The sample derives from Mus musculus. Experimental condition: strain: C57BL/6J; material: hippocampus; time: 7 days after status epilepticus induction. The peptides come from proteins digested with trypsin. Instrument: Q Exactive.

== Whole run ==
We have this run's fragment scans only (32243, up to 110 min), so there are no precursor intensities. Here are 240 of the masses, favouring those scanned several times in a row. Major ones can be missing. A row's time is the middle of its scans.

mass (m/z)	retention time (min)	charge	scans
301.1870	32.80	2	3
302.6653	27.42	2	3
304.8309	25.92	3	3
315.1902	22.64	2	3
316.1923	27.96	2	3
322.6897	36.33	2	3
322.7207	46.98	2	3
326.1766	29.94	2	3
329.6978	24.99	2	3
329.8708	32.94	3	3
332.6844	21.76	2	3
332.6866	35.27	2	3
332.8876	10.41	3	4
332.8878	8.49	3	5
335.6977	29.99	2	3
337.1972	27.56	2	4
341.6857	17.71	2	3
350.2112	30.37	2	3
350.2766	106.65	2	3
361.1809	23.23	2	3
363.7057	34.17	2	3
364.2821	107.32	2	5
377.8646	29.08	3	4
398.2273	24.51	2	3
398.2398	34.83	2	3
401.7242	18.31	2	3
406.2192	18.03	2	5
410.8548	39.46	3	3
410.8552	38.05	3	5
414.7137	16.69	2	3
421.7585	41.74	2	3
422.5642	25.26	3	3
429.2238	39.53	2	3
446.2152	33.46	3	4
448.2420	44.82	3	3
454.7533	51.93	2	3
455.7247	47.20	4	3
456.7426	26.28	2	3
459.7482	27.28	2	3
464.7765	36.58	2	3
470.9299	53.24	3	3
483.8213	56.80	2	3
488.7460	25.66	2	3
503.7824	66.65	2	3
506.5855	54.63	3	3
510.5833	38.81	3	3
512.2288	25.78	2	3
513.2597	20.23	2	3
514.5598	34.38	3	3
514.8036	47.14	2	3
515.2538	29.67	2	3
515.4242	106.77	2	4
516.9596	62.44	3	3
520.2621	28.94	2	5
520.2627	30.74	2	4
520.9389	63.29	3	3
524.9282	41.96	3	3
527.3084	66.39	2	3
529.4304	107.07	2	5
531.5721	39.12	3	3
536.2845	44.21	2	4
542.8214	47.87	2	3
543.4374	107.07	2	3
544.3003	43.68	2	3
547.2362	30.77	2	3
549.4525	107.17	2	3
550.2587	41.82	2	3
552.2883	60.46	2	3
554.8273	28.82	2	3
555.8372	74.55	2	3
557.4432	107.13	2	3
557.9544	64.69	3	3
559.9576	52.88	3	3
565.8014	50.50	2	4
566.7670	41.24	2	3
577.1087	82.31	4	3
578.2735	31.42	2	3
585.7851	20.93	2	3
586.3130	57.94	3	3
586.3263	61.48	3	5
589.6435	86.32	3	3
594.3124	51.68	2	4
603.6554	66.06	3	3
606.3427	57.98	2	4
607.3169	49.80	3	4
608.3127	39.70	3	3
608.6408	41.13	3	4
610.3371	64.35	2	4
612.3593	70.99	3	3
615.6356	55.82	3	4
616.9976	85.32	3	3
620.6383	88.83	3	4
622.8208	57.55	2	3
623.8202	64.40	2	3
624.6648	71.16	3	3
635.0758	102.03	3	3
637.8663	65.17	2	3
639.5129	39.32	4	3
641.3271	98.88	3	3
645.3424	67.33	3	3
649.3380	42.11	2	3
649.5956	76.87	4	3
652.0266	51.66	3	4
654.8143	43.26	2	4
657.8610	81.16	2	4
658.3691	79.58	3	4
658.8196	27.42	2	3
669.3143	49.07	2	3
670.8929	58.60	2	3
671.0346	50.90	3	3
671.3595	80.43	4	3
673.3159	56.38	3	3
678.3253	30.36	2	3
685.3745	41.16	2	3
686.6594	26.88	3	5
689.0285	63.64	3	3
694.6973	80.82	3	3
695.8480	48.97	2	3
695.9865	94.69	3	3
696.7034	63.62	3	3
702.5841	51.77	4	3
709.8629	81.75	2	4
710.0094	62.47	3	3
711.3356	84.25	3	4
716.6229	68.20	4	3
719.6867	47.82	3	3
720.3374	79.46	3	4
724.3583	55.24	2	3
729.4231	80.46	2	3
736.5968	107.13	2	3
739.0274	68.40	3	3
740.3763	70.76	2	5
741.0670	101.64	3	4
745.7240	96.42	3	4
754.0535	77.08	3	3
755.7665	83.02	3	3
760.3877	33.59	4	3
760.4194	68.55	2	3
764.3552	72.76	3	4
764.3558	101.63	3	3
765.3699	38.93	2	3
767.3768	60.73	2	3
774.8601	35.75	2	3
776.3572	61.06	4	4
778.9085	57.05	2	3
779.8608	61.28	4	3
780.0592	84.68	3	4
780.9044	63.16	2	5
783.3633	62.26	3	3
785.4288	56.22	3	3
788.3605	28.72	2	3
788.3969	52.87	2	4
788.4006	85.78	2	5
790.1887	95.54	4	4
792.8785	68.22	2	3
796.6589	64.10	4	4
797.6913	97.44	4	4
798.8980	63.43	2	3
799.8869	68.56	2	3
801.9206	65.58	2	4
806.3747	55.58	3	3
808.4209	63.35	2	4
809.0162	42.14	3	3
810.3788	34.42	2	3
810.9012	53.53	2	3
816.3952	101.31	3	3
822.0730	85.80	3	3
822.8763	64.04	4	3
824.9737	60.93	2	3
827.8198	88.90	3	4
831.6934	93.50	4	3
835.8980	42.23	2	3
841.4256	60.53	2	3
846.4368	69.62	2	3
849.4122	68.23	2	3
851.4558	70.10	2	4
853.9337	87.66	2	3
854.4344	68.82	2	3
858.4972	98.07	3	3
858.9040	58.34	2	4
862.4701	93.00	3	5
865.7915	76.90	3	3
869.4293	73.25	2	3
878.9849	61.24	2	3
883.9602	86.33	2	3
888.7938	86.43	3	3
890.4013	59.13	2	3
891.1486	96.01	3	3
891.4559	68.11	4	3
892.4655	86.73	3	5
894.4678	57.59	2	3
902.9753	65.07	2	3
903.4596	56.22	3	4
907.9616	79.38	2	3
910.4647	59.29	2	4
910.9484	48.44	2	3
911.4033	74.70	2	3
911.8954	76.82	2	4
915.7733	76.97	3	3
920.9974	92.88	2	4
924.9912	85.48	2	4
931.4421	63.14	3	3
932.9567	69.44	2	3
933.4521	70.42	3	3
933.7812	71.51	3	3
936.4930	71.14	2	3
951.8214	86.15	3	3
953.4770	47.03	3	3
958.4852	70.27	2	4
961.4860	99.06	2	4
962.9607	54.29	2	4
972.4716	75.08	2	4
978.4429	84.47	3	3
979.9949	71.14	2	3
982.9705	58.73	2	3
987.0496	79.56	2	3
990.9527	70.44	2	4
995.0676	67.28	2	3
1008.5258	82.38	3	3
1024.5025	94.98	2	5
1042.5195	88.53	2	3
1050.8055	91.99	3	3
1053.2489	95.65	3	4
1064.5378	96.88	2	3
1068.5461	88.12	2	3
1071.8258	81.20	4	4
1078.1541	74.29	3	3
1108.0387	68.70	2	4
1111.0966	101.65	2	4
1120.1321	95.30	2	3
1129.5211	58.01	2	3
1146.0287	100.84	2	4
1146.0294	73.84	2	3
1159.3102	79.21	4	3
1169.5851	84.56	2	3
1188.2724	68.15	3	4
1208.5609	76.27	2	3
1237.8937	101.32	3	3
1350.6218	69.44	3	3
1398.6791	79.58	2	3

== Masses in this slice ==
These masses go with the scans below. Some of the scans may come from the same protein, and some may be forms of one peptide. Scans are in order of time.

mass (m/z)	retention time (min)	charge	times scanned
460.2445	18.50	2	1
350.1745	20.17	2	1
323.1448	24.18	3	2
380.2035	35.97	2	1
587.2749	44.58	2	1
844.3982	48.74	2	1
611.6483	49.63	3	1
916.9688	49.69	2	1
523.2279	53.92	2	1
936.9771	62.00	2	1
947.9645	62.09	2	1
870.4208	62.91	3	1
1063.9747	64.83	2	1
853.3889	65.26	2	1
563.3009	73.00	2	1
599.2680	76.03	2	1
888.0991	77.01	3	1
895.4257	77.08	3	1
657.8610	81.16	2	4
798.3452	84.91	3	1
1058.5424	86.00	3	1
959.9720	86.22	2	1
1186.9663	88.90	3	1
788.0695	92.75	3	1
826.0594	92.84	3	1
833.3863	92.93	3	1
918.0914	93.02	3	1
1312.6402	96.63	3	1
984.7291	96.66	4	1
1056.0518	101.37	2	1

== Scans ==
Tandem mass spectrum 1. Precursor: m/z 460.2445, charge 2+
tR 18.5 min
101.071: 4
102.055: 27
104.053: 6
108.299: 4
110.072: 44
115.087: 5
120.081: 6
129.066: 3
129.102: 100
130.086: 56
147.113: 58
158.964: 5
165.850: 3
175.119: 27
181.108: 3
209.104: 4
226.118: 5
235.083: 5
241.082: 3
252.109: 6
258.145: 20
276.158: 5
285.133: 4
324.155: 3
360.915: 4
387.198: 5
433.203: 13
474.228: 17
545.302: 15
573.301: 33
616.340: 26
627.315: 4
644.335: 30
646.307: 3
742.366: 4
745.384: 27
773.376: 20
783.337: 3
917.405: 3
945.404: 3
Candidate: RTESVAEK
How sure: 98%
Alternative assignments: -
Source protein: Plexin-A1 (Plxna1, P70206) (or a close relative)
Identified fragments: 147.113 = y1 | 276.158 = y2 | 387.198 = b3 | 474.228 = b4 | 573.301 = b5 | 644.335 = b6 | 773.376 = b7 | 129.102 = y1-H2O | 130.086 = y1-NH3 | 258.145 = y2-H2O | 627.315 = b6-NH3 | 545.302 = a5 | 616.340 = a6 | 745.384 = a7 | 102.055 = immonium E

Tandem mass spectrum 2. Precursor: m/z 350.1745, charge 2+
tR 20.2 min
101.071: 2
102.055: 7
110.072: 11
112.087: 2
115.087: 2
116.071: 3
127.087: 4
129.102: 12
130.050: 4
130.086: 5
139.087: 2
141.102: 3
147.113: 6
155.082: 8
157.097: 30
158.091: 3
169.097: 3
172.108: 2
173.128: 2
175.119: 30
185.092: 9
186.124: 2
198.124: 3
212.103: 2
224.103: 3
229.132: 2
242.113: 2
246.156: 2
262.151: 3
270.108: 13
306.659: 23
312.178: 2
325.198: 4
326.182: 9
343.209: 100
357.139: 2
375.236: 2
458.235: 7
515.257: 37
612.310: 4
Candidate: SPGDPAR
How sure: 99%
Alternative assignments: -
Source protein: Tubulin polymerization-promoting protein (Tppp, Q7TQD2)
Identified fragments: 175.119 = y1 | 246.156 = y2 | 343.209 = y3 | 458.235 = y4 | 515.257 = y5 | 612.310 = y6 | 306.659 = y6^2 | 185.092 = b2 | 242.113 = b3 | 357.139 = b4 | 158.091 = y1-NH3 | 229.132 = y2-NH3 | 325.198 = y3-H2O | 326.182 = y3-NH3 | 224.103 = b3-H2O | 157.097 = a2 | 127.087 = internal PG-CO | 141.102 = internal PA-CO | 155.082 = internal PG | 169.097 = internal PA | 270.108 = internal PGD | 112.087 = immonium R-NH3

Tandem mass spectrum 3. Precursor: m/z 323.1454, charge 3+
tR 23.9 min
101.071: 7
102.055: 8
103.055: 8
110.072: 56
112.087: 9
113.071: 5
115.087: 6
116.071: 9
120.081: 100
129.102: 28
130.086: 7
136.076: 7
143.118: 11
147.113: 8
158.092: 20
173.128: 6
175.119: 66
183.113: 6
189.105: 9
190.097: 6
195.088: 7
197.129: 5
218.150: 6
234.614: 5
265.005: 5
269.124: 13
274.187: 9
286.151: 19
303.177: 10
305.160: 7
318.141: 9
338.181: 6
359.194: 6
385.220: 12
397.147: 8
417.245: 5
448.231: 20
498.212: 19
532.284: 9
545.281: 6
Candidate: FQGHC[+57.0215]YR
How sure: 98%
Alternative assignments: -
Source protein: Neurocan core protein (Ncan, P55066) (or a close relative)
Identified fragments: 175.119 = y1 | 338.181 = y2 | 498.212 = y3 | 318.141 = y4^2 | 158.092 = y1-NH3 | 305.160 = a3 | 195.088 = internal GH | 101.071 = immonium Q | 110.072 = immonium H | 112.087 = immonium R-NH3 | 120.081 = immonium F | 136.076 = immonium Y

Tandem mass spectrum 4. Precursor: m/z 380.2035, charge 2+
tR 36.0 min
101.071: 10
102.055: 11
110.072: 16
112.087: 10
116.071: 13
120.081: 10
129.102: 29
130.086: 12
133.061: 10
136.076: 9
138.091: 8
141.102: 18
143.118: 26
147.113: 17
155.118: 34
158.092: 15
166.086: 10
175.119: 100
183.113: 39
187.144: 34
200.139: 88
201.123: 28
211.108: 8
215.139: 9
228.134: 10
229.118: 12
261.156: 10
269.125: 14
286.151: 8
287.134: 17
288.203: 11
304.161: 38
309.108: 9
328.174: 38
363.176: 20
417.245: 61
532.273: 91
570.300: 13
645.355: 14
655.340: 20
Candidate: NLQDAAK
How sure: 90%
Alternative assignments: -
Source protein: Nesprin-1 (Syne1, Q6ZWR6)
Identified fragments: 147.113 = y1 | 532.273 = y5 | 645.355 = y6 | 228.134 = b2 | 129.102 = y1-H2O | 130.086 = y1-NH3 | 201.123 = y2-NH3 | 211.108 = b2-NH3 | 200.139 = a2 | 101.071 = immonium Q

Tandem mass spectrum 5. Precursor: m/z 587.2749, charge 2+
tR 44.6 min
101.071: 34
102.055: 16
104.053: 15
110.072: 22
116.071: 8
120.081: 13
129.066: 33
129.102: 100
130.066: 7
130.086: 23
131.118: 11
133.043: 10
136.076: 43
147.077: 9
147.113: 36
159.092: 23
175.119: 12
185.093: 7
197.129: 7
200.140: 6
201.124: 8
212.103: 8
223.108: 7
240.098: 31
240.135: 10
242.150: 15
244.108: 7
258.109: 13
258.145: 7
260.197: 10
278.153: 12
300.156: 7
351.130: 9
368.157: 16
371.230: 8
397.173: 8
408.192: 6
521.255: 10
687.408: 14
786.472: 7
Candidate: KEYTMGWMK
How sure: 99%
Alternative assignments: -
Source protein: NAD-dependent protein deacetylase sirtuin-2 (Sirt2, Q8VDQ8)
Identified fragments: 147.113 = y1 | 278.153 = y2 | 521.255 = y4 | 258.145 = b2 | 129.102 = y1-H2O | 130.086 = y1-NH3 | 240.135 = b2-H2O | 102.055 = immonium E | 104.053 = immonium M | 136.076 = immonium Y | 159.092 = immonium W

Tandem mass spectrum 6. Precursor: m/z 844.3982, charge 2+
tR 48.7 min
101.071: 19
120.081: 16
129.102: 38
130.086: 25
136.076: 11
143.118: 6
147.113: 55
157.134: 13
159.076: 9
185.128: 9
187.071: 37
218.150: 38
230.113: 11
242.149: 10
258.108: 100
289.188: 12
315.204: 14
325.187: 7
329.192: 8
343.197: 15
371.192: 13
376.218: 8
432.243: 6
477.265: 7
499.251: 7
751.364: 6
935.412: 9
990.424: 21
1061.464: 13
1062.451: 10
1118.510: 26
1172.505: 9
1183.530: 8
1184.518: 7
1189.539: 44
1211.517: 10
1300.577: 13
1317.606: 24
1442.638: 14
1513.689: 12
Candidate: ADALQAGASQFETSAAK with a sodium ion in place of a proton (+21.982 Da); the site is not settled
How sure: 90%
Alternative assignments: -
Source protein: Vesicle-associated membrane protein 2 (Vamp2, P63044) (or a close relative)
Identified fragments: 147.113 = y1 | 218.150 = y2 | 289.188 = y3 | 376.218 = y4 | 477.265 = y5 | 1118.510 = y11 | 1189.539 = y12 | 1317.606 = y13 | 751.364 = y15^2 | 187.071 = b2 | 258.108 = b3 | 371.192 = b4 | 499.251 = b5 | 1211.517 = b12 | 129.102 = y1-H2O | 130.086 = y1-NH3 | 1300.577 = y13-NH3 | 159.076 = a2 | 230.113 = a3 | 343.197 = a4 | 1183.530 = a12 | 157.134 = internal AL-CO | 185.128 = internal AL | 242.149 = internal LQ | 101.071 = immonium Q | 120.081 = immonium F

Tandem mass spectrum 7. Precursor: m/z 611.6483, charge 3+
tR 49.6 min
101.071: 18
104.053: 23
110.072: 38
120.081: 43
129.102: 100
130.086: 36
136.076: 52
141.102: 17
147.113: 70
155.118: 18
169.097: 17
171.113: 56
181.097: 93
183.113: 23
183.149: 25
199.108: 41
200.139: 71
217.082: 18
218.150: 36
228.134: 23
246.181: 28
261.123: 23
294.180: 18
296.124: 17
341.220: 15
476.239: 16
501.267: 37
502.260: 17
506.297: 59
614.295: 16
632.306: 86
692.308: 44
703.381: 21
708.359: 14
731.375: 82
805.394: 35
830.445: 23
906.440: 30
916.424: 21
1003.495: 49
Candidate: KGESVMVVPTLSEEEAK
How sure: 99%
Alternative assignments: -
Source protein: Peroxiredoxin-6 (Prdx6, O08709)
Identified fragments: 147.113 = y1 | 218.150 = y2 | 476.239 = y4 | 692.308 = y6 | 805.394 = y7 | 906.440 = y8 | 1003.495 = y9 | 501.267 = b5 | 632.306 = b6 | 731.375 = b7 | 830.445 = b8 | 129.102 = y1-H2O | 130.086 = y1-NH3 | 200.139 = y2-H2O | 169.097 = b2-NH3 | 614.295 = b6-H2O | 703.381 = a7 | 171.113 = internal PT-CO | 181.097 = internal PT-H2O | 199.108 = internal PT | 217.082 = internal ES | 104.053 = immonium M

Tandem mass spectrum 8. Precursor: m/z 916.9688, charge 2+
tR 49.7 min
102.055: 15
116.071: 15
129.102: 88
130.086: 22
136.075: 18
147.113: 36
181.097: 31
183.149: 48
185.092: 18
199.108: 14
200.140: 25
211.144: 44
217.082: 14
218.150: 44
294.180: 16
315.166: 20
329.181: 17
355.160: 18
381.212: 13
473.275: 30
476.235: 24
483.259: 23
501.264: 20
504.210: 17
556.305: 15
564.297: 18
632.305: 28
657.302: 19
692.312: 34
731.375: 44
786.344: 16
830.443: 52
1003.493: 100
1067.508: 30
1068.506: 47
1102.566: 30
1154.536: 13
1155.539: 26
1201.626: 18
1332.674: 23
The same neutral mass as scan 7, in a different charge state and at about the same time. Recurring here: that scan's b6, b7, b8, y1, y2, y4, y6 and y9.
Candidate: KGESVMVVPTLSEEEAK
How sure: 99%
Alternative assignments: -
Source protein: Peroxiredoxin-6 (Prdx6, O08709)
Identified fragments: 147.113 = y1 | 218.150 = y2 | 476.235 = y4 | 692.312 = y6 | 1003.493 = y9 | 1102.566 = y10 | 1201.626 = y11 | 1332.674 = y12 | 315.166 = b3 | 501.264 = b5 | 632.305 = b6 | 731.375 = b7 | 830.443 = b8 | 129.102 = y1-H2O | 130.086 = y1-NH3 | 200.140 = y2-H2O | 329.181 = y3-H2O | 483.259 = b5-H2O | 473.275 = a5 | 181.097 = internal PT-H2O | 199.108 = internal PT | 217.082 = internal ES | 102.055 = immonium E

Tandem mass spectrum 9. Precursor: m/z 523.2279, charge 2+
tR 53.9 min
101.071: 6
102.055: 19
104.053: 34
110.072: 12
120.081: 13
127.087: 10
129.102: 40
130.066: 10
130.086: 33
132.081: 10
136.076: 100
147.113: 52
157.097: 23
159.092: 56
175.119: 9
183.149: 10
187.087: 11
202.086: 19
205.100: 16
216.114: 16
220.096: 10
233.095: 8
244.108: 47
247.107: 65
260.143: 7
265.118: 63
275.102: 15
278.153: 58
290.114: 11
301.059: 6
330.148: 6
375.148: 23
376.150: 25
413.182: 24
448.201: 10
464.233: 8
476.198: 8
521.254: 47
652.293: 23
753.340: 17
Compared with scan 5, this peptide measures about 128.09 Da lighter. The peaks in common include that scan's y1, y2 and y4.
Candidate: EYTMGWMK
How sure: 99%
Alternative assignments: -
Source protein: NAD-dependent protein deacetylase sirtuin-2 (Sirt2, Q8VDQ8)
Identified fragments: 147.113 = y1 | 278.153 = y2 | 464.233 = y3 | 521.254 = y4 | 652.293 = y5 | 753.340 = y6 | 129.102 = y1-H2O | 130.086 = y1-NH3 | 260.143 = y2-H2O | 275.102 = b2-H2O | 376.150 = b3-H2O | 102.055 = a1 | 265.118 = a2 | 205.100 = internal TM-CO | 216.114 = internal GW-CO | 233.095 = internal TM | 244.108 = internal GW | 375.148 = internal MGW | 476.198 = internal TMGW | 104.053 = immonium M | 136.076 = immonium Y | 159.092 = immonium W

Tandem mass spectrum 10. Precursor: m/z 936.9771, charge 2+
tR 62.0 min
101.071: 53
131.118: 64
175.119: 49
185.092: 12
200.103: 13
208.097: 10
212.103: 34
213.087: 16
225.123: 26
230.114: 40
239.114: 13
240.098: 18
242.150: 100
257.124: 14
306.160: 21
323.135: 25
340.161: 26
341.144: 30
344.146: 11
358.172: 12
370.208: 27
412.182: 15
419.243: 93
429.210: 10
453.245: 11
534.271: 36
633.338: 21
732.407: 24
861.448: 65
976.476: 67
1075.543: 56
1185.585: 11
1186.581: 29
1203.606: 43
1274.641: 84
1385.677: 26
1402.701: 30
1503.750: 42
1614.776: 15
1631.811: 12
Candidate: LQQTQAQVDEVVDIMR
How sure: 99%
Alternative assignments: -
Source protein: Vesicle-associated membrane protein 2 (Vamp2, P63044)
Identified fragments: 175.119 = y1 | 306.160 = y2 | 419.243 = y3 | 534.271 = y4 | 633.338 = y5 | 732.407 = y6 | 861.448 = y7 | 976.476 = y8 | 1075.543 = y9 | 1203.606 = y10 | 1274.641 = y11 | 1402.701 = y12 | 1503.750 = y13 | 1631.811 = y14 | 242.150 = b2 | 370.208 = b3 | 1185.585 = y10-H2O | 1186.581 = y10-NH3 | 1385.677 = y12-NH3 | 1614.776 = y14-NH3 | 225.123 = b2-NH3 | 453.245 = b4-H2O | 200.103 = internal QA | 212.103 = internal QT-H2O | 230.114 = internal QT | 257.124 = internal QQ | 340.161 = internal QQT-H2O | 344.146 = internal VDE | 358.172 = internal QQT | 429.210 = internal QTQA | 101.071 = immonium Q

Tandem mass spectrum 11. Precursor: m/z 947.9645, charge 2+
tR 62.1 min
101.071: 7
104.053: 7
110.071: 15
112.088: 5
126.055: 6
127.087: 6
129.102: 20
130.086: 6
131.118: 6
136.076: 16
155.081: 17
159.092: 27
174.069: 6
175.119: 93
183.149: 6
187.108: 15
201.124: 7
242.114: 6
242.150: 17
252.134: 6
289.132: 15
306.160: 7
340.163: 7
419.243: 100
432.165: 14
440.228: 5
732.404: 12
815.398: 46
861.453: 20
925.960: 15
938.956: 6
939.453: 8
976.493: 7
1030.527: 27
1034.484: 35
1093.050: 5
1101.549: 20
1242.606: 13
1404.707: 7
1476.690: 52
Candidate: no peptide assigned

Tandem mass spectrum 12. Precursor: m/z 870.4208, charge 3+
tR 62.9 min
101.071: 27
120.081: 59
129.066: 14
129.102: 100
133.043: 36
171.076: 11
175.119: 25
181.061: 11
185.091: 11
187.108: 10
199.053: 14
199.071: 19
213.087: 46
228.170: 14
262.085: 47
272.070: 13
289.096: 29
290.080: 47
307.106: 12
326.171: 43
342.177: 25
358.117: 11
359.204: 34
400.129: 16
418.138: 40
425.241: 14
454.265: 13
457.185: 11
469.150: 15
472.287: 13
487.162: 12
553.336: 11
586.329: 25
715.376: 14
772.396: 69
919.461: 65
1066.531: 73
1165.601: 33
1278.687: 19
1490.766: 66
Candidate: C[+57.0215]EQC[+57.0215]QSVVKPDIVFFGENLPSR
How sure: 99%
Alternative assignments: -
Source protein: NAD-dependent protein deacetylase sirtuin-2 (Sirt2, Q8VDQ8)
Identified fragments: 175.119 = y1 | 359.204 = y3 | 472.287 = y4 | 586.329 = y5 | 715.376 = y6 | 772.396 = y7 | 919.461 = y8 | 1066.531 = y9 | 1165.601 = y10 | 1278.687 = y11 | 1490.766 = y13 | 290.080 = b2 | 418.138 = b3 | 342.177 = y3-NH3 | 272.070 = b2-H2O | 400.129 = b3-H2O | 133.043 = a1 | 262.085 = a2 | 185.091 = internal PS | 187.108 = internal SV | 213.087 = internal PD | 228.170 = internal VK | 289.096 = internal QC[+57.0215] | 326.171 = internal PDI | 425.241 = internal PDIV | 454.265 = internal KPDI | 101.071 = immonium Q | 120.081 = immonium F

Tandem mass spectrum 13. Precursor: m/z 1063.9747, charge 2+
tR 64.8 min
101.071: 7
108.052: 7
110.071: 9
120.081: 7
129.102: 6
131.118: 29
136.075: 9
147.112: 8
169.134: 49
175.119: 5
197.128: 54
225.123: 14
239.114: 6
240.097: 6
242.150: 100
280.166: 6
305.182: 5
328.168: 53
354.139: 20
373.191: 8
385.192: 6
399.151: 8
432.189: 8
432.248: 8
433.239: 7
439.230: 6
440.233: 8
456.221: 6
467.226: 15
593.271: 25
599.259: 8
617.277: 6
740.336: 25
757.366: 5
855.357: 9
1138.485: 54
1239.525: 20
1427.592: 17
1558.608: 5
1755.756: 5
Candidate: LQMPVMGMTPADDFC[+57.0215]QGTK
How sure: 99%
Alternative assignments: -
Source protein: Dihydropyrimidinase-related protein 4 (Dpysl4, O35098)
Identified fragments: 147.112 = y1 | 305.182 = y3 | 433.239 = y4 | 593.271 = y5 | 740.336 = y6 | 855.357 = y7 | 1138.485 = y10 | 1239.525 = y11 | 1427.592 = y13 | 1558.608 = y14 | 242.150 = b2 | 373.191 = b3 | 757.366 = b7 | 129.102 = y1-H2O | 225.123 = b2-NH3 | 169.134 = internal PV-CO | 197.128 = internal PV | 328.168 = internal MPV | 385.192 = internal PVMG | 399.151 = internal PADD | 617.277 = internal PVMGMT | 101.071 = immonium Q | 120.081 = immonium F

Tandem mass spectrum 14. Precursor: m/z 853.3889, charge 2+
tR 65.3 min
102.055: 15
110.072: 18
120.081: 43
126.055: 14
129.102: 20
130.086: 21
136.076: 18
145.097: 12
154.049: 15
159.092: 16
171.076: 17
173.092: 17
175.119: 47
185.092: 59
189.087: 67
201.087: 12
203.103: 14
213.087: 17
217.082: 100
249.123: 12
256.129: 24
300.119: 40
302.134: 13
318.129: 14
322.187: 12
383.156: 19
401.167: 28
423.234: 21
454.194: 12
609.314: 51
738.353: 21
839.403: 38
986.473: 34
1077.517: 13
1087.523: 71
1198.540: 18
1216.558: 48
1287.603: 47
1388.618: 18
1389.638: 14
Candidate: SETTAETFTEWTFR
How sure: 99%
Alternative assignments: -
Source protein: Sodium channel regulatory subunit beta-1 (Scn1b, P97952)
Identified fragments: 175.119 = y1 | 322.187 = y2 | 423.234 = y3 | 609.314 = y4 | 738.353 = y5 | 839.403 = y6 | 986.473 = y7 | 1087.523 = y8 | 1216.558 = y9 | 1287.603 = y10 | 217.082 = b2 | 318.129 = b3 | 1198.540 = y9-H2O | 300.119 = b3-H2O | 401.167 = b4-H2O | 189.087 = a2 | 145.097 = internal TA-CO | 173.092 = internal TA | 185.092 = internal TT-H2O | 201.087 = internal AE | 203.103 = internal TT | 249.123 = internal TF | 302.134 = internal TAE | 102.055 = immonium E | 120.081 = immonium F | 159.092 = immonium W

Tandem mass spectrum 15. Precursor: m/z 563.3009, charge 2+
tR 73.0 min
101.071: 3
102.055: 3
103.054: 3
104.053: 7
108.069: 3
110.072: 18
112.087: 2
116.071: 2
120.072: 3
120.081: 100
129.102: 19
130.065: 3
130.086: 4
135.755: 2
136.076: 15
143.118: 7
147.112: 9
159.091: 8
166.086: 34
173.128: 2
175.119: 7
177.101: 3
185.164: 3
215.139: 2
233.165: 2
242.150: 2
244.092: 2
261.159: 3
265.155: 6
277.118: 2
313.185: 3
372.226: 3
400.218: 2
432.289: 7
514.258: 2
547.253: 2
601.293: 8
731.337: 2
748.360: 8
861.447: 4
Candidate: DKGVNSFLVF
How sure: 99%
Alternative assignments: -
Source protein: Dihydropyrimidinase-related protein 4 (Dpysl4, O35098)
Identified fragments: 166.086 = y1 | 265.155 = y2 | 400.218 = b4 | 514.258 = b5 | 601.293 = b6 | 748.360 = b7 | 861.447 = b8 | 731.337 = b7-NH3 | 372.226 = a4 | 233.165 = internal FL-CO | 261.159 = internal FL | 120.081 = immonium F

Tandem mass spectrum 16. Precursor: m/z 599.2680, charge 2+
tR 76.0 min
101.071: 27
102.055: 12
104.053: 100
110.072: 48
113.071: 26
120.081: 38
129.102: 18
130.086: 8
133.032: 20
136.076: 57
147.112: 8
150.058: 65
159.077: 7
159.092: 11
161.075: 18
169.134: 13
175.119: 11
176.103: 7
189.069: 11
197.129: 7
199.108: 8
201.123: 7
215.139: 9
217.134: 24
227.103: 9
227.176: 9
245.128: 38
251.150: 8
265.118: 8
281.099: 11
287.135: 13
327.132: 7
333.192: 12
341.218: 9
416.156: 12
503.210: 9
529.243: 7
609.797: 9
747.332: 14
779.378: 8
Candidate: TGQTDPFLGMM
How sure: 99%
Alternative assignments: -
Source protein: NAD-dependent protein deacetylase sirtuin-2 (Sirt2, Q8VDQ8)
Identified fragments: 150.058 = y1 | 281.099 = y2 | 159.077 = b2 | 287.135 = b3 | 503.210 = b5 | 747.332 = b7 | 101.071 = immonium Q | 104.053 = immonium M | 120.081 = immonium F

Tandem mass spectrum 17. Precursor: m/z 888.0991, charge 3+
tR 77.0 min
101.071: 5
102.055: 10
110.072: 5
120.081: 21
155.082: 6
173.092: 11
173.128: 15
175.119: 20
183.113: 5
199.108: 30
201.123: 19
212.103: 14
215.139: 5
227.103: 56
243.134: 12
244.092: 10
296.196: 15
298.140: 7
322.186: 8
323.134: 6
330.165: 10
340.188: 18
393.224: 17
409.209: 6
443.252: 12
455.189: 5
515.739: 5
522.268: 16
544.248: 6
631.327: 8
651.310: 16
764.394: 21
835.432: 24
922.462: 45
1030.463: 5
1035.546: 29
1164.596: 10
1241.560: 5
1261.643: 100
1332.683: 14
Candidate: LSLESEGANEGATAAPELSALEEAFR
How sure: 99%
Alternative assignments: -
Source protein: Tubulin polymerization-promoting protein (Tppp, Q7TQD2)
Identified fragments: 175.119 = y1 | 322.186 = y2 | 393.224 = y3 | 522.268 = y4 | 651.310 = y5 | 764.394 = y6 | 835.432 = y7 | 922.462 = y8 | 1035.546 = y9 | 1164.596 = y10 | 1261.643 = y11 | 631.327 = y11^2 | 1332.683 = y12 | 201.123 = b2 | 443.252 = b4 | 1030.463 = b10 | 409.209 = y7-H2O^2 | 183.113 = b2-H2O | 296.196 = b3-H2O | 1241.560 = b13-H2O | 173.128 = a2 | 155.082 = internal AT-H2O | 173.092 = internal AT | 199.108 = internal PE-CO | 215.139 = internal LE-CO | 227.103 = internal PE | 243.134 = internal LE | 244.092 = internal NE | 298.140 = internal APE | 330.165 = internal SLE | 340.188 = internal PEL | 102.055 = immonium E | 120.081 = immonium F

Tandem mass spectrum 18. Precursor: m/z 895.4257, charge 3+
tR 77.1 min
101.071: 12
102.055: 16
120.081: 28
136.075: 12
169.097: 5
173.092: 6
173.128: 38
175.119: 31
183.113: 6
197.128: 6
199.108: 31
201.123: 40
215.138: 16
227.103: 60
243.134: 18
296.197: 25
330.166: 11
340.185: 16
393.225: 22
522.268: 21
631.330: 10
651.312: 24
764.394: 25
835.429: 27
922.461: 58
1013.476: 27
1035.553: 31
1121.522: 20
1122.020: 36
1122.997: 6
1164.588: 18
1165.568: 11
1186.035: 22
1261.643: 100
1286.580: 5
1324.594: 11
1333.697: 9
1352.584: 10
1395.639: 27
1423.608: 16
Against scan 17, this peptide measures about 21.98 Da heavier. Recurring here: that scan's y5, y6, y7, y8, y9, y10, y11 and y11^2.
Candidate: LSLESEGANEGATAAPELSALEEAFR and a sodium ion in place of a proton (+21.982 Da), position not fixed by the fragments
How sure: 90%
Alternative assignments: -
Source protein: Tubulin polymerization-promoting protein (Tppp, Q7TQD2)
Identified fragments: 175.119 = y1 | 393.225 = y3 | 522.268 = y4 | 651.312 = y5 | 764.394 = y6 | 835.429 = y7 | 922.461 = y8 | 1035.553 = y9 | 1164.588 = y10 | 1261.643 = y11 | 631.330 = y11^2 | 1013.476 = y20^2 | 1121.522 = y22^2 | 1186.035 = y23^2 | 201.123 = b2 | 1352.584 = b14 | 183.113 = b2-H2O | 296.197 = b3-H2O | 173.128 = a2 | 1324.594 = a14 | 169.097 = internal AP | 173.092 = internal AT | 199.108 = internal PE-CO | 215.138 = internal LE-CO | 227.103 = internal PE | 243.134 = internal LE | 330.166 = internal SLE | 340.185 = internal PEL | 102.055 = immonium E | 120.081 = immonium F | 1122.020 = y22^2 M+1

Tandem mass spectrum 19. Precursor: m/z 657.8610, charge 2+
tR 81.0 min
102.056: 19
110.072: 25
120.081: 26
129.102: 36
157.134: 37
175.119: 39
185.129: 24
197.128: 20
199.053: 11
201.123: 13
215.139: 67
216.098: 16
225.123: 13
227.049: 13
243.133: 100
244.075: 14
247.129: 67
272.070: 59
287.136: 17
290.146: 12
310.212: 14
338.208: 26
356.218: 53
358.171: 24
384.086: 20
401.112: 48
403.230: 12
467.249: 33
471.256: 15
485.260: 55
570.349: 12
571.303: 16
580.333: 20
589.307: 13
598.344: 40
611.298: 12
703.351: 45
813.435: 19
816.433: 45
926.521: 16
Candidate: ELIEIISGAAALD
How sure: 99%
Alternative assignments: -
Source protein: ATP synthase F(1) complex subunit gamma, mitochondrial (Atp5f1c, Q91VR2)
Identified fragments: 247.129 = y2 | 243.133 = b2 | 356.218 = b3 | 485.260 = b4 | 598.344 = b5 | 926.521 = b9 | 225.123 = b2-H2O | 338.208 = b3-H2O | 467.249 = b4-H2O | 580.333 = b5-H2O | 102.056 = a1 | 215.139 = a2 | 570.349 = a5 | 157.134 = internal AL-CO | 185.129 = internal AL | 201.123 = internal IS | 216.098 = internal SGA | 287.136 = internal SGAA

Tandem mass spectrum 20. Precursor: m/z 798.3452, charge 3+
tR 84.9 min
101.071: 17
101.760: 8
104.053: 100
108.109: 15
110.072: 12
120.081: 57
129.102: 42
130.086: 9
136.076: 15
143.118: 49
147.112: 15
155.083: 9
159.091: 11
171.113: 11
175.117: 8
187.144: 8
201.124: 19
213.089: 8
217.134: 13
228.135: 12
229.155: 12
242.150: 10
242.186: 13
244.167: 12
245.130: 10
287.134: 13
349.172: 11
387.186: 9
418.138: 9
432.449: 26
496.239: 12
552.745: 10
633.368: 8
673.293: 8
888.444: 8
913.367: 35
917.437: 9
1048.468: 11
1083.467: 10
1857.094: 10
Candidate: TGQTDPFLGMMMGLGGGMDFDSK
How sure: 90%
Alternative assignments: -
Source protein: NAD-dependent protein deacetylase sirtuin-2 (Sirt2, Q8VDQ8)
Identified fragments: 147.112 = y1 | 349.172 = y3 | 496.239 = y4 | 913.367 = y9 | 1083.467 = y11 | 673.293 = y13^2 | 287.134 = b3 | 917.437 = b9 | 1048.468 = b10 | 129.102 = y1-H2O | 130.086 = y1-NH3 | 143.118 = internal LG-CO | 171.113 = internal LG | 228.135 = internal GLG | 101.071 = immonium Q | 104.053 = immonium M | 120.081 = immonium F

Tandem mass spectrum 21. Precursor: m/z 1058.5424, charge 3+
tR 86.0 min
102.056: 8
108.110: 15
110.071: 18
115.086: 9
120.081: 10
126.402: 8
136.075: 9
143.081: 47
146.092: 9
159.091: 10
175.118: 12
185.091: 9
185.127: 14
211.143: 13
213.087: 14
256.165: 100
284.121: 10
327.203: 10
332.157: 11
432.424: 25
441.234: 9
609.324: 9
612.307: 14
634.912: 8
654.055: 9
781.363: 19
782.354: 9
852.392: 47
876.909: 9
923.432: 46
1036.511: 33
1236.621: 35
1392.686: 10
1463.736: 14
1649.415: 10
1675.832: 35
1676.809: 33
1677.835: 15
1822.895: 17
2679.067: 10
Candidate: AALAGGTTMILDHVFPDAGVSLLAAYEQWR
How sure: 90%
Alternative assignments: -
Source protein: Dihydropyrimidinase-related protein 4 (Dpysl4, O35098)
Identified fragments: 175.118 = y1 | 781.363 = y5 | 852.392 = y6 | 923.432 = y7 | 1036.511 = y8 | 1236.621 = y10 | 1463.736 = y13 | 1675.832 = y15 | 1822.895 = y16 | 143.081 = b2 | 256.165 = b3 | 327.203 = b4 | 441.234 = b6 | 115.086 = a2 | 185.091 = internal PD-CO | 185.127 = internal AL | 213.087 = internal PD | 284.121 = internal PDA | 110.071 = immonium H | 120.081 = immonium F | 136.075 = immonium Y | 159.091 = immonium W

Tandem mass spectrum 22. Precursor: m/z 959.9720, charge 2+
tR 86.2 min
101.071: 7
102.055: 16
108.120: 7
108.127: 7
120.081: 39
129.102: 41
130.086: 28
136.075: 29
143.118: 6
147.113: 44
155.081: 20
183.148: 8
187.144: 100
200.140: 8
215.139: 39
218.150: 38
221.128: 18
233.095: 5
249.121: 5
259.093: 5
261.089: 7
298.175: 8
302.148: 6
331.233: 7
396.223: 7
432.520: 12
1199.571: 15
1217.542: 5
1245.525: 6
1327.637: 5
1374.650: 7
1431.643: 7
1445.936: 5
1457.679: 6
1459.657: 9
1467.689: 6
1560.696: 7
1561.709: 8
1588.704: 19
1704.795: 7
Candidate: TITFEQFQEALEELAK with a sodium ion in place of a proton (+21.982 Da) (unlocalised)
How sure: 90%
Alternative assignments: -
Source protein: Tubulin polymerization-promoting protein (Tppp, Q7TQD2)
Identified fragments: 147.113 = y1 | 218.150 = y2 | 331.233 = y3 | 1199.571 = y10 | 1327.637 = y11 | 1704.795 = y14 | 215.139 = b2 | 1217.542 = b10 | 1459.657 = b12 | 1588.704 = b13 | 129.102 = y1-H2O | 130.086 = y1-NH3 | 200.140 = y2-H2O | 298.175 = b3-H2O | 187.144 = a2 | 221.128 = internal TF-CO | 249.121 = internal TF | 259.093 = internal EE | 101.071 = immonium Q | 102.055 = immonium E | 120.081 = immonium F

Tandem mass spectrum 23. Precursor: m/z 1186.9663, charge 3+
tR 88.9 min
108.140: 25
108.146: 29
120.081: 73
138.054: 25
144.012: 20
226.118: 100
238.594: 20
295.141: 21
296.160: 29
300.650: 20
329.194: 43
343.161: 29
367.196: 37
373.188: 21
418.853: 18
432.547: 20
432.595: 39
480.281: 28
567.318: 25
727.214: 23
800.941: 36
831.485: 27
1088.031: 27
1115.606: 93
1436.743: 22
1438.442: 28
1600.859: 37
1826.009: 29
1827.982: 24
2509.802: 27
Candidate: LLLQDSEEPAAPPTAISPQPGAFLGLDQFLLGPR
How sure: 60%
Alternative assignments: something else (prob. 40%)
Source protein: Formin-2 (Fmn2, Q9JL04), if the peptide is right
Identified fragments: 329.194 = y3 | 1115.606 = y10 | 1600.859 = y15 | 800.941 = y15^2 | 1826.009 = y17 | 1436.743 = y28-NH3^2 | 226.118 = internal PGA | 296.160 = internal PPT | 367.196 = internal APPT | 480.281 = internal PPTAI | 120.081 = immonium F

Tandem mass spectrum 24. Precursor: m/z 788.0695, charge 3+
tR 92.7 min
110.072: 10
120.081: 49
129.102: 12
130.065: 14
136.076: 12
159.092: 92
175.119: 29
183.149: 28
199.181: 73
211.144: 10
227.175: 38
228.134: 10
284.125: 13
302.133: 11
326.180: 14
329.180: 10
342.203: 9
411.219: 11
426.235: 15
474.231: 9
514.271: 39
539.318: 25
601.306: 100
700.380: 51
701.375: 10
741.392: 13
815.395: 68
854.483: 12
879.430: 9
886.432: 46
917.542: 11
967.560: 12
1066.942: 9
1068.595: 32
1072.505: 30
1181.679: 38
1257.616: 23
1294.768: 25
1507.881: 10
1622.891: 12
Candidate: FSGNFLVNLLGQWADVSGGGPAR
How sure: 90%
Alternative assignments: -
Source protein: Protein transport protein Sec61 subunit alpha isoform 2 (Sec61a2, Q9JLR1)
Identified fragments: 175.119 = y1 | 514.271 = y6 | 601.306 = y7 | 700.380 = y8 | 815.395 = y9 | 886.432 = y10 | 1072.505 = y11 | 1257.616 = y13 | 879.430 = b8 | 326.180 = y3-NH3 | 228.134 = internal NL | 284.125 = internal DVS-H2O | 302.133 = internal DVS | 120.081 = immonium F | 159.092 = immonium W
Looks chimeric with: LIDSVPLTNLLLTLLSTSYRK [z=3] - 227.175 = b2 | 342.203 = b3 | 1068.595 = y9 | 1181.679 = y10 | 1294.768 = y11

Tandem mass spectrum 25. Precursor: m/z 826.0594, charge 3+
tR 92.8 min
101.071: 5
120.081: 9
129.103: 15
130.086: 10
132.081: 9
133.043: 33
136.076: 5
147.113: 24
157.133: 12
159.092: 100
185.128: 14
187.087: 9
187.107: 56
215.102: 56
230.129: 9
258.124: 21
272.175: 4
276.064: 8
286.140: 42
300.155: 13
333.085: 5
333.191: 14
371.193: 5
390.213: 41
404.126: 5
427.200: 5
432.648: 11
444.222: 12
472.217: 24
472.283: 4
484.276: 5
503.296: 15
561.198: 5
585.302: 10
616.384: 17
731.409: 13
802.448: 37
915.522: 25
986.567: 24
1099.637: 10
Candidate: DVAWLGDC[+57.0215]DQGC[+57.0215]LALADLLGWK
How sure: 99%
Alternative assignments: -
Source protein: NAD-dependent protein deacetylase sirtuin-2 (Sirt2, Q8VDQ8)
Identified fragments: 147.113 = y1 | 333.191 = y2 | 390.213 = y3 | 503.296 = y4 | 616.384 = y5 | 731.409 = y6 | 802.448 = y7 | 915.522 = y8 | 986.567 = y9 | 1099.637 = y10 | 215.102 = b2 | 286.140 = b3 | 472.217 = b4 | 585.302 = b5 | 129.103 = y1-H2O | 130.086 = y1-NH3 | 187.107 = a2 | 444.222 = a4 | 157.133 = internal LA-CO | 185.128 = internal LA | 230.129 = internal AW-CO | 258.124 = internal AW | 276.064 = internal DC[+57.0215] | 300.155 = internal LAD | 333.085 = internal GDC[+57.0215] | 371.193 = internal ALAD | 404.126 = internal C[+57.0215]DQ | 101.071 = immonium Q | 133.043 = immonium C(cam) | 159.092 = immonium W

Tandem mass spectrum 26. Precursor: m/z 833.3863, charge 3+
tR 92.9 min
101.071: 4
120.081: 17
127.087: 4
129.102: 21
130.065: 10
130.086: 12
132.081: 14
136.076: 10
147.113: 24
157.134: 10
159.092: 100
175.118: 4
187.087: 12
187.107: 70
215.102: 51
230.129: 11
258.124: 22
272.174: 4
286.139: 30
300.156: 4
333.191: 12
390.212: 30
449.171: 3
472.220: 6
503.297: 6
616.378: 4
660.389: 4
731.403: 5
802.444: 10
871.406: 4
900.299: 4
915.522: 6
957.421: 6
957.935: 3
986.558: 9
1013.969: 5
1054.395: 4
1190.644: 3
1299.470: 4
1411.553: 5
Against scan 25, the neutral mass is about 21.98 Da heavier. Recurring here: scan 25's y2, y3, y4, y5, y6, y7, y8 and y9.
Candidate: DVAWLGDC[+57.0215]DQGC[+57.0215]LALADLLGWK plus a sodium ion in place of a proton (+21.982 Da), site not determined
How sure: 90%
Alternative assignments: -
Source protein: NAD-dependent protein deacetylase sirtuin-2 (Sirt2, Q8VDQ8)
Identified fragments: 147.113 = y1 | 333.191 = y2 | 390.212 = y3 | 503.297 = y4 | 616.378 = y5 | 731.403 = y6 | 802.444 = y7 | 915.522 = y8 | 986.558 = y9 | 871.406 = y15^2 | 957.421 = y17^2 | 1013.969 = y18^2 | 215.102 = b2 | 286.139 = b3 | 472.220 = b4 | 1054.395 = b9 | 129.102 = y1-H2O | 130.086 = y1-NH3 | 187.107 = a2 | 230.129 = internal AW-CO | 258.124 = internal AW | 300.156 = internal LAD | 101.071 = immonium Q | 159.092 = immonium W

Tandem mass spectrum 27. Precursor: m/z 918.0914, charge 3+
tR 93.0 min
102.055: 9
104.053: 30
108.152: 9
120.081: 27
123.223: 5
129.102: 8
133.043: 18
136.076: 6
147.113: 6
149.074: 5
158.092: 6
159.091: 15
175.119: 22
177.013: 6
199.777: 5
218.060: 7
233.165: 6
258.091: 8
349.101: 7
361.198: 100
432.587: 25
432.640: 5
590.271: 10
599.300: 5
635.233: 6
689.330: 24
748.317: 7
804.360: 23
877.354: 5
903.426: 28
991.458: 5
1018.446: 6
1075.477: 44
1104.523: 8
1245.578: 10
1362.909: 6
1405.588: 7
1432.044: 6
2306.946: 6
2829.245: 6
Candidate: IFDENELELLMC[+57.0215]GLGDVDVNDWR
How sure: 90%
Alternative assignments: -
Source protein: E3 ubiquitin-protein ligase NEDD4 (Nedd4, P46935) (or a close relative)
Identified fragments: 175.119 = y1 | 361.198 = y2 | 590.271 = y4 | 689.330 = y5 | 804.360 = y6 | 903.426 = y7 | 1018.446 = y8 | 1075.477 = y9 | 1245.578 = y11 | 748.317 = b6 | 158.092 = y1-NH3 | 233.165 = a2 | 218.060 = internal C[+57.0215]G | 349.101 = internal MC[+57.0215]G | 102.055 = immonium E | 104.053 = immonium M | 120.081 = immonium F | 133.043 = immonium C(cam) | 159.091 = immonium W

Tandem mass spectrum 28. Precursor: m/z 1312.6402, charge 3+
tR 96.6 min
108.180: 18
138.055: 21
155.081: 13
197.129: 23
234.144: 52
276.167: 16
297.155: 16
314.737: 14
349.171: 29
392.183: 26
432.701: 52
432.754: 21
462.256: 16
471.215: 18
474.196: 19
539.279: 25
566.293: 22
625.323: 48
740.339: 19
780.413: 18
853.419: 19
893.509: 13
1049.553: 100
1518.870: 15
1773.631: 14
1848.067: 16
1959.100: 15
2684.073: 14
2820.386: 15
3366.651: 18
Candidate: EGGVQLLLTIVDTPGFGDAVDNSNC[+57.0215]WQPVIDYIDSK
How sure: 60%
Alternative assignments: something else (prob. 40%)
Source protein: Septin-7 (Septin7, O55131), if the peptide is right
Identified fragments: 234.144 = y2 | 349.171 = y3 | 462.256 = y4 | 625.323 = y5 | 740.339 = y6 | 853.419 = y7 | 1049.553 = y9 | 471.215 = b5 | 566.293 = b6-H2O | 893.509 = b9-H2O | 155.081 = internal PG | 197.129 = internal PV | 392.183 = internal IDY | 474.196 = internal PGFGD

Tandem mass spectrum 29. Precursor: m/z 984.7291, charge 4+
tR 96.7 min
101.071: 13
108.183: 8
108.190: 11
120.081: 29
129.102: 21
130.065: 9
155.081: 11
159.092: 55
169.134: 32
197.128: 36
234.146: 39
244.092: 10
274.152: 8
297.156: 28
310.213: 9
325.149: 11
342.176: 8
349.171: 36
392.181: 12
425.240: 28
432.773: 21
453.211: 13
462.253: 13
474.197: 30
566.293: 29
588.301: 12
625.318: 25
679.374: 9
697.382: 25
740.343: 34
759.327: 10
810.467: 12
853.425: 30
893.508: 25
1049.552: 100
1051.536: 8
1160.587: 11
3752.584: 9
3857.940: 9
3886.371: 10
Candidate: EGGVQLLLTIVDTPGFGDAVDNSNC[+57.0215]WQPVIDYIDSK
How sure: 90%
Alternative assignments: -
Source protein: Septin-7 (Septin7, O55131)
Identified fragments: 234.146 = y2 | 349.171 = y3 | 462.253 = y4 | 625.318 = y5 | 740.343 = y6 | 853.425 = y7 | 1049.552 = y9 | 244.092 = b3 | 697.382 = b7 | 810.467 = b8 | 129.102 = y1-H2O | 1160.587 = y10-NH3 | 325.149 = b4-H2O | 453.211 = b5-H2O | 566.293 = b6-H2O | 679.374 = b7-H2O | 893.508 = b9-H2O | 155.081 = internal PG | 169.134 = internal PV-CO | 197.128 = internal PV | 310.213 = internal PVI | 342.176 = internal GGVQ | 392.181 = internal IDY | 425.240 = internal PVID | 474.197 = internal PGFGD | 588.301 = internal PVIDY | 101.071 = immonium Q | 120.081 = immonium F | 159.092 = immonium W

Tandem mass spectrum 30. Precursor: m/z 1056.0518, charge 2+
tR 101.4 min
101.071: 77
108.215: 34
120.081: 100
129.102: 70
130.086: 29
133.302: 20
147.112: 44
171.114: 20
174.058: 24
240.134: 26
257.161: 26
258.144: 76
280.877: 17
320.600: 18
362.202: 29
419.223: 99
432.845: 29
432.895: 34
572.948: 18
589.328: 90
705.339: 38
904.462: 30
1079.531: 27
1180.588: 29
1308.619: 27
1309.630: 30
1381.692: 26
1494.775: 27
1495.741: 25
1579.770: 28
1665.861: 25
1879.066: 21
Candidate: [+42.0106]-MDFLRNLFTQTLGLGSQK
How sure: 99%
Alternative assignments: -
Source protein: NAD-dependent protein deacetylase sirtuin-2 (Sirt2, Q8VDQ8)
Identified fragments: 147.112 = y1 | 362.202 = y3 | 419.223 = y4 | 589.328 = y6 | 174.058 = b1 | 705.339 = b5 | 1079.531 = b8 | 1180.588 = b9 | 1308.619 = b10 | 1579.770 = b13 | 129.102 = y1-H2O | 130.086 = y1-NH3 | 257.161 = y2-H2O | 258.144 = y2-NH3 | 171.114 = internal LG | 101.071 = immonium Q | 120.081 = immonium F | 1309.630 = b10 M+1

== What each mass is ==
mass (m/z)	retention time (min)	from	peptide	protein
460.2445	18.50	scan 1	RTESVAEK	Plxna1 (or a close relative)
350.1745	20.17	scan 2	SPGDPAR	Tppp
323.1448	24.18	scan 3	FQGHC[+57.0215]YR	Ncan (or a close relative)
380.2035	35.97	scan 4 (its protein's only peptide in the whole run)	NLQDAAK	Syne1 (rests on one peptide)
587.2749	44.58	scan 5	KEYTMGWMK	Sirt2
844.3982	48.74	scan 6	ADALQAGASQFETSAAK with a sodium ion in place of a proton (+21.982 Da); the site is not settled	Vamp2 (or a close relative)
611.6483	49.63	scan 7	KGESVMVVPTLSEEEAK	Prdx6
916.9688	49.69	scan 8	KGESVMVVPTLSEEEAK	Prdx6
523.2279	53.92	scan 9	EYTMGWMK	Sirt2
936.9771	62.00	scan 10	LQQTQAQVDEVVDIMR	Vamp2
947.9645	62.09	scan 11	not assigned	-
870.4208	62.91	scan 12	C[+57.0215]EQC[+57.0215]QSVVKPDIVFFGENLPSR	Sirt2
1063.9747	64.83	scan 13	LQMPVMGMTPADDFC[+57.0215]QGTK	Dpysl4
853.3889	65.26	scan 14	SETTAETFTEWTFR	Scn1b
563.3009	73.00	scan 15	DKGVNSFLVF	Dpysl4
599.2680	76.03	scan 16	TGQTDPFLGMM	Sirt2
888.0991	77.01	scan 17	LSLESEGANEGATAAPELSALEEAFR	Tppp
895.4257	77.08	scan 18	LSLESEGANEGATAAPELSALEEAFR plus a sodium ion in place of a proton (+21.982 Da), site not determined	Tppp
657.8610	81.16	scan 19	ELIEIISGAAALD	Atp5f1c
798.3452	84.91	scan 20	TGQTDPFLGMMMGLGGGMDFDSK	Sirt2
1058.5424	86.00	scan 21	AALAGGTTMILDHVFPDAGVSLLAAYEQWR	Dpysl4
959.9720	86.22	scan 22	TITFEQFQEALEELAK with a sodium ion in place of a proton (+21.982 Da); the site is not settled	Tppp
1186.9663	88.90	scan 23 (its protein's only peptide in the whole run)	LLLQDSEEPAAPPTAISPQPGAFLGLDQFLLGPR (uncertain)	Fmn2, if the peptide is right (rests on one peptide)
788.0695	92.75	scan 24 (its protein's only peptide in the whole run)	FSGNFLVNLLGQWADVSGGGPAR	Sec61a2 (rests on one peptide)
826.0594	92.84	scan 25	DVAWLGDC[+57.0215]DQGC[+57.0215]LALADLLGWK	Sirt2
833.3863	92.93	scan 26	DVAWLGDC[+57.0215]DQGC[+57.0215]LALADLLGWK plus a sodium ion in place of a proton (+21.982 Da), site not determined	Sirt2
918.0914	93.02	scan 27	IFDENELELLMC[+57.0215]GLGDVDVNDWR	Nedd4 (or a close relative)
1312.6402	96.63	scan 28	EGGVQLLLTIVDTPGFGDAVDNSNC[+57.0215]WQPVIDYIDSK (uncertain)	Septin7, if the peptide is right
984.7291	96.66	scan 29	EGGVQLLLTIVDTPGFGDAVDNSNC[+57.0215]WQPVIDYIDSK	Septin7
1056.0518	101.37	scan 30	[+42.0106]-MDFLRNLFTQTLGLGSQK	Sirt2

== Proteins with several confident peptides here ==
- Scans 2, 17, 18 and 22: 3 peptides of Tubulin polymerization-promoting protein (Tppp, Q7TQD2). These scans cover residues 19-25, 30-55 and 109-124 of its 218 residues.
- Scans 5, 9, 12, 16, 20, 25, 26 and 30: 7 peptides of NAD-dependent protein deacetylase sirtuin-2 (Sirt2, Q8VDQ8). These scans cover residues 38-55, 202-210, 221-242, 290-312 and 317-338 of its 389 residues.
- Scans 6 and 10: 2 peptides of Vesicle-associated membrane protein 2 (Vamp2, P63044). These scans cover residues 32-47 and 67-83 of its 116 residues. 1 of the peptides could also come from a close relative.
- Scans 13, 15 and 21: 3 peptides of Dihydropyrimidinase-related protein 4 (Dpysl4, O35098). These scans cover residues 76-124 and 158-167 of its 572 residues.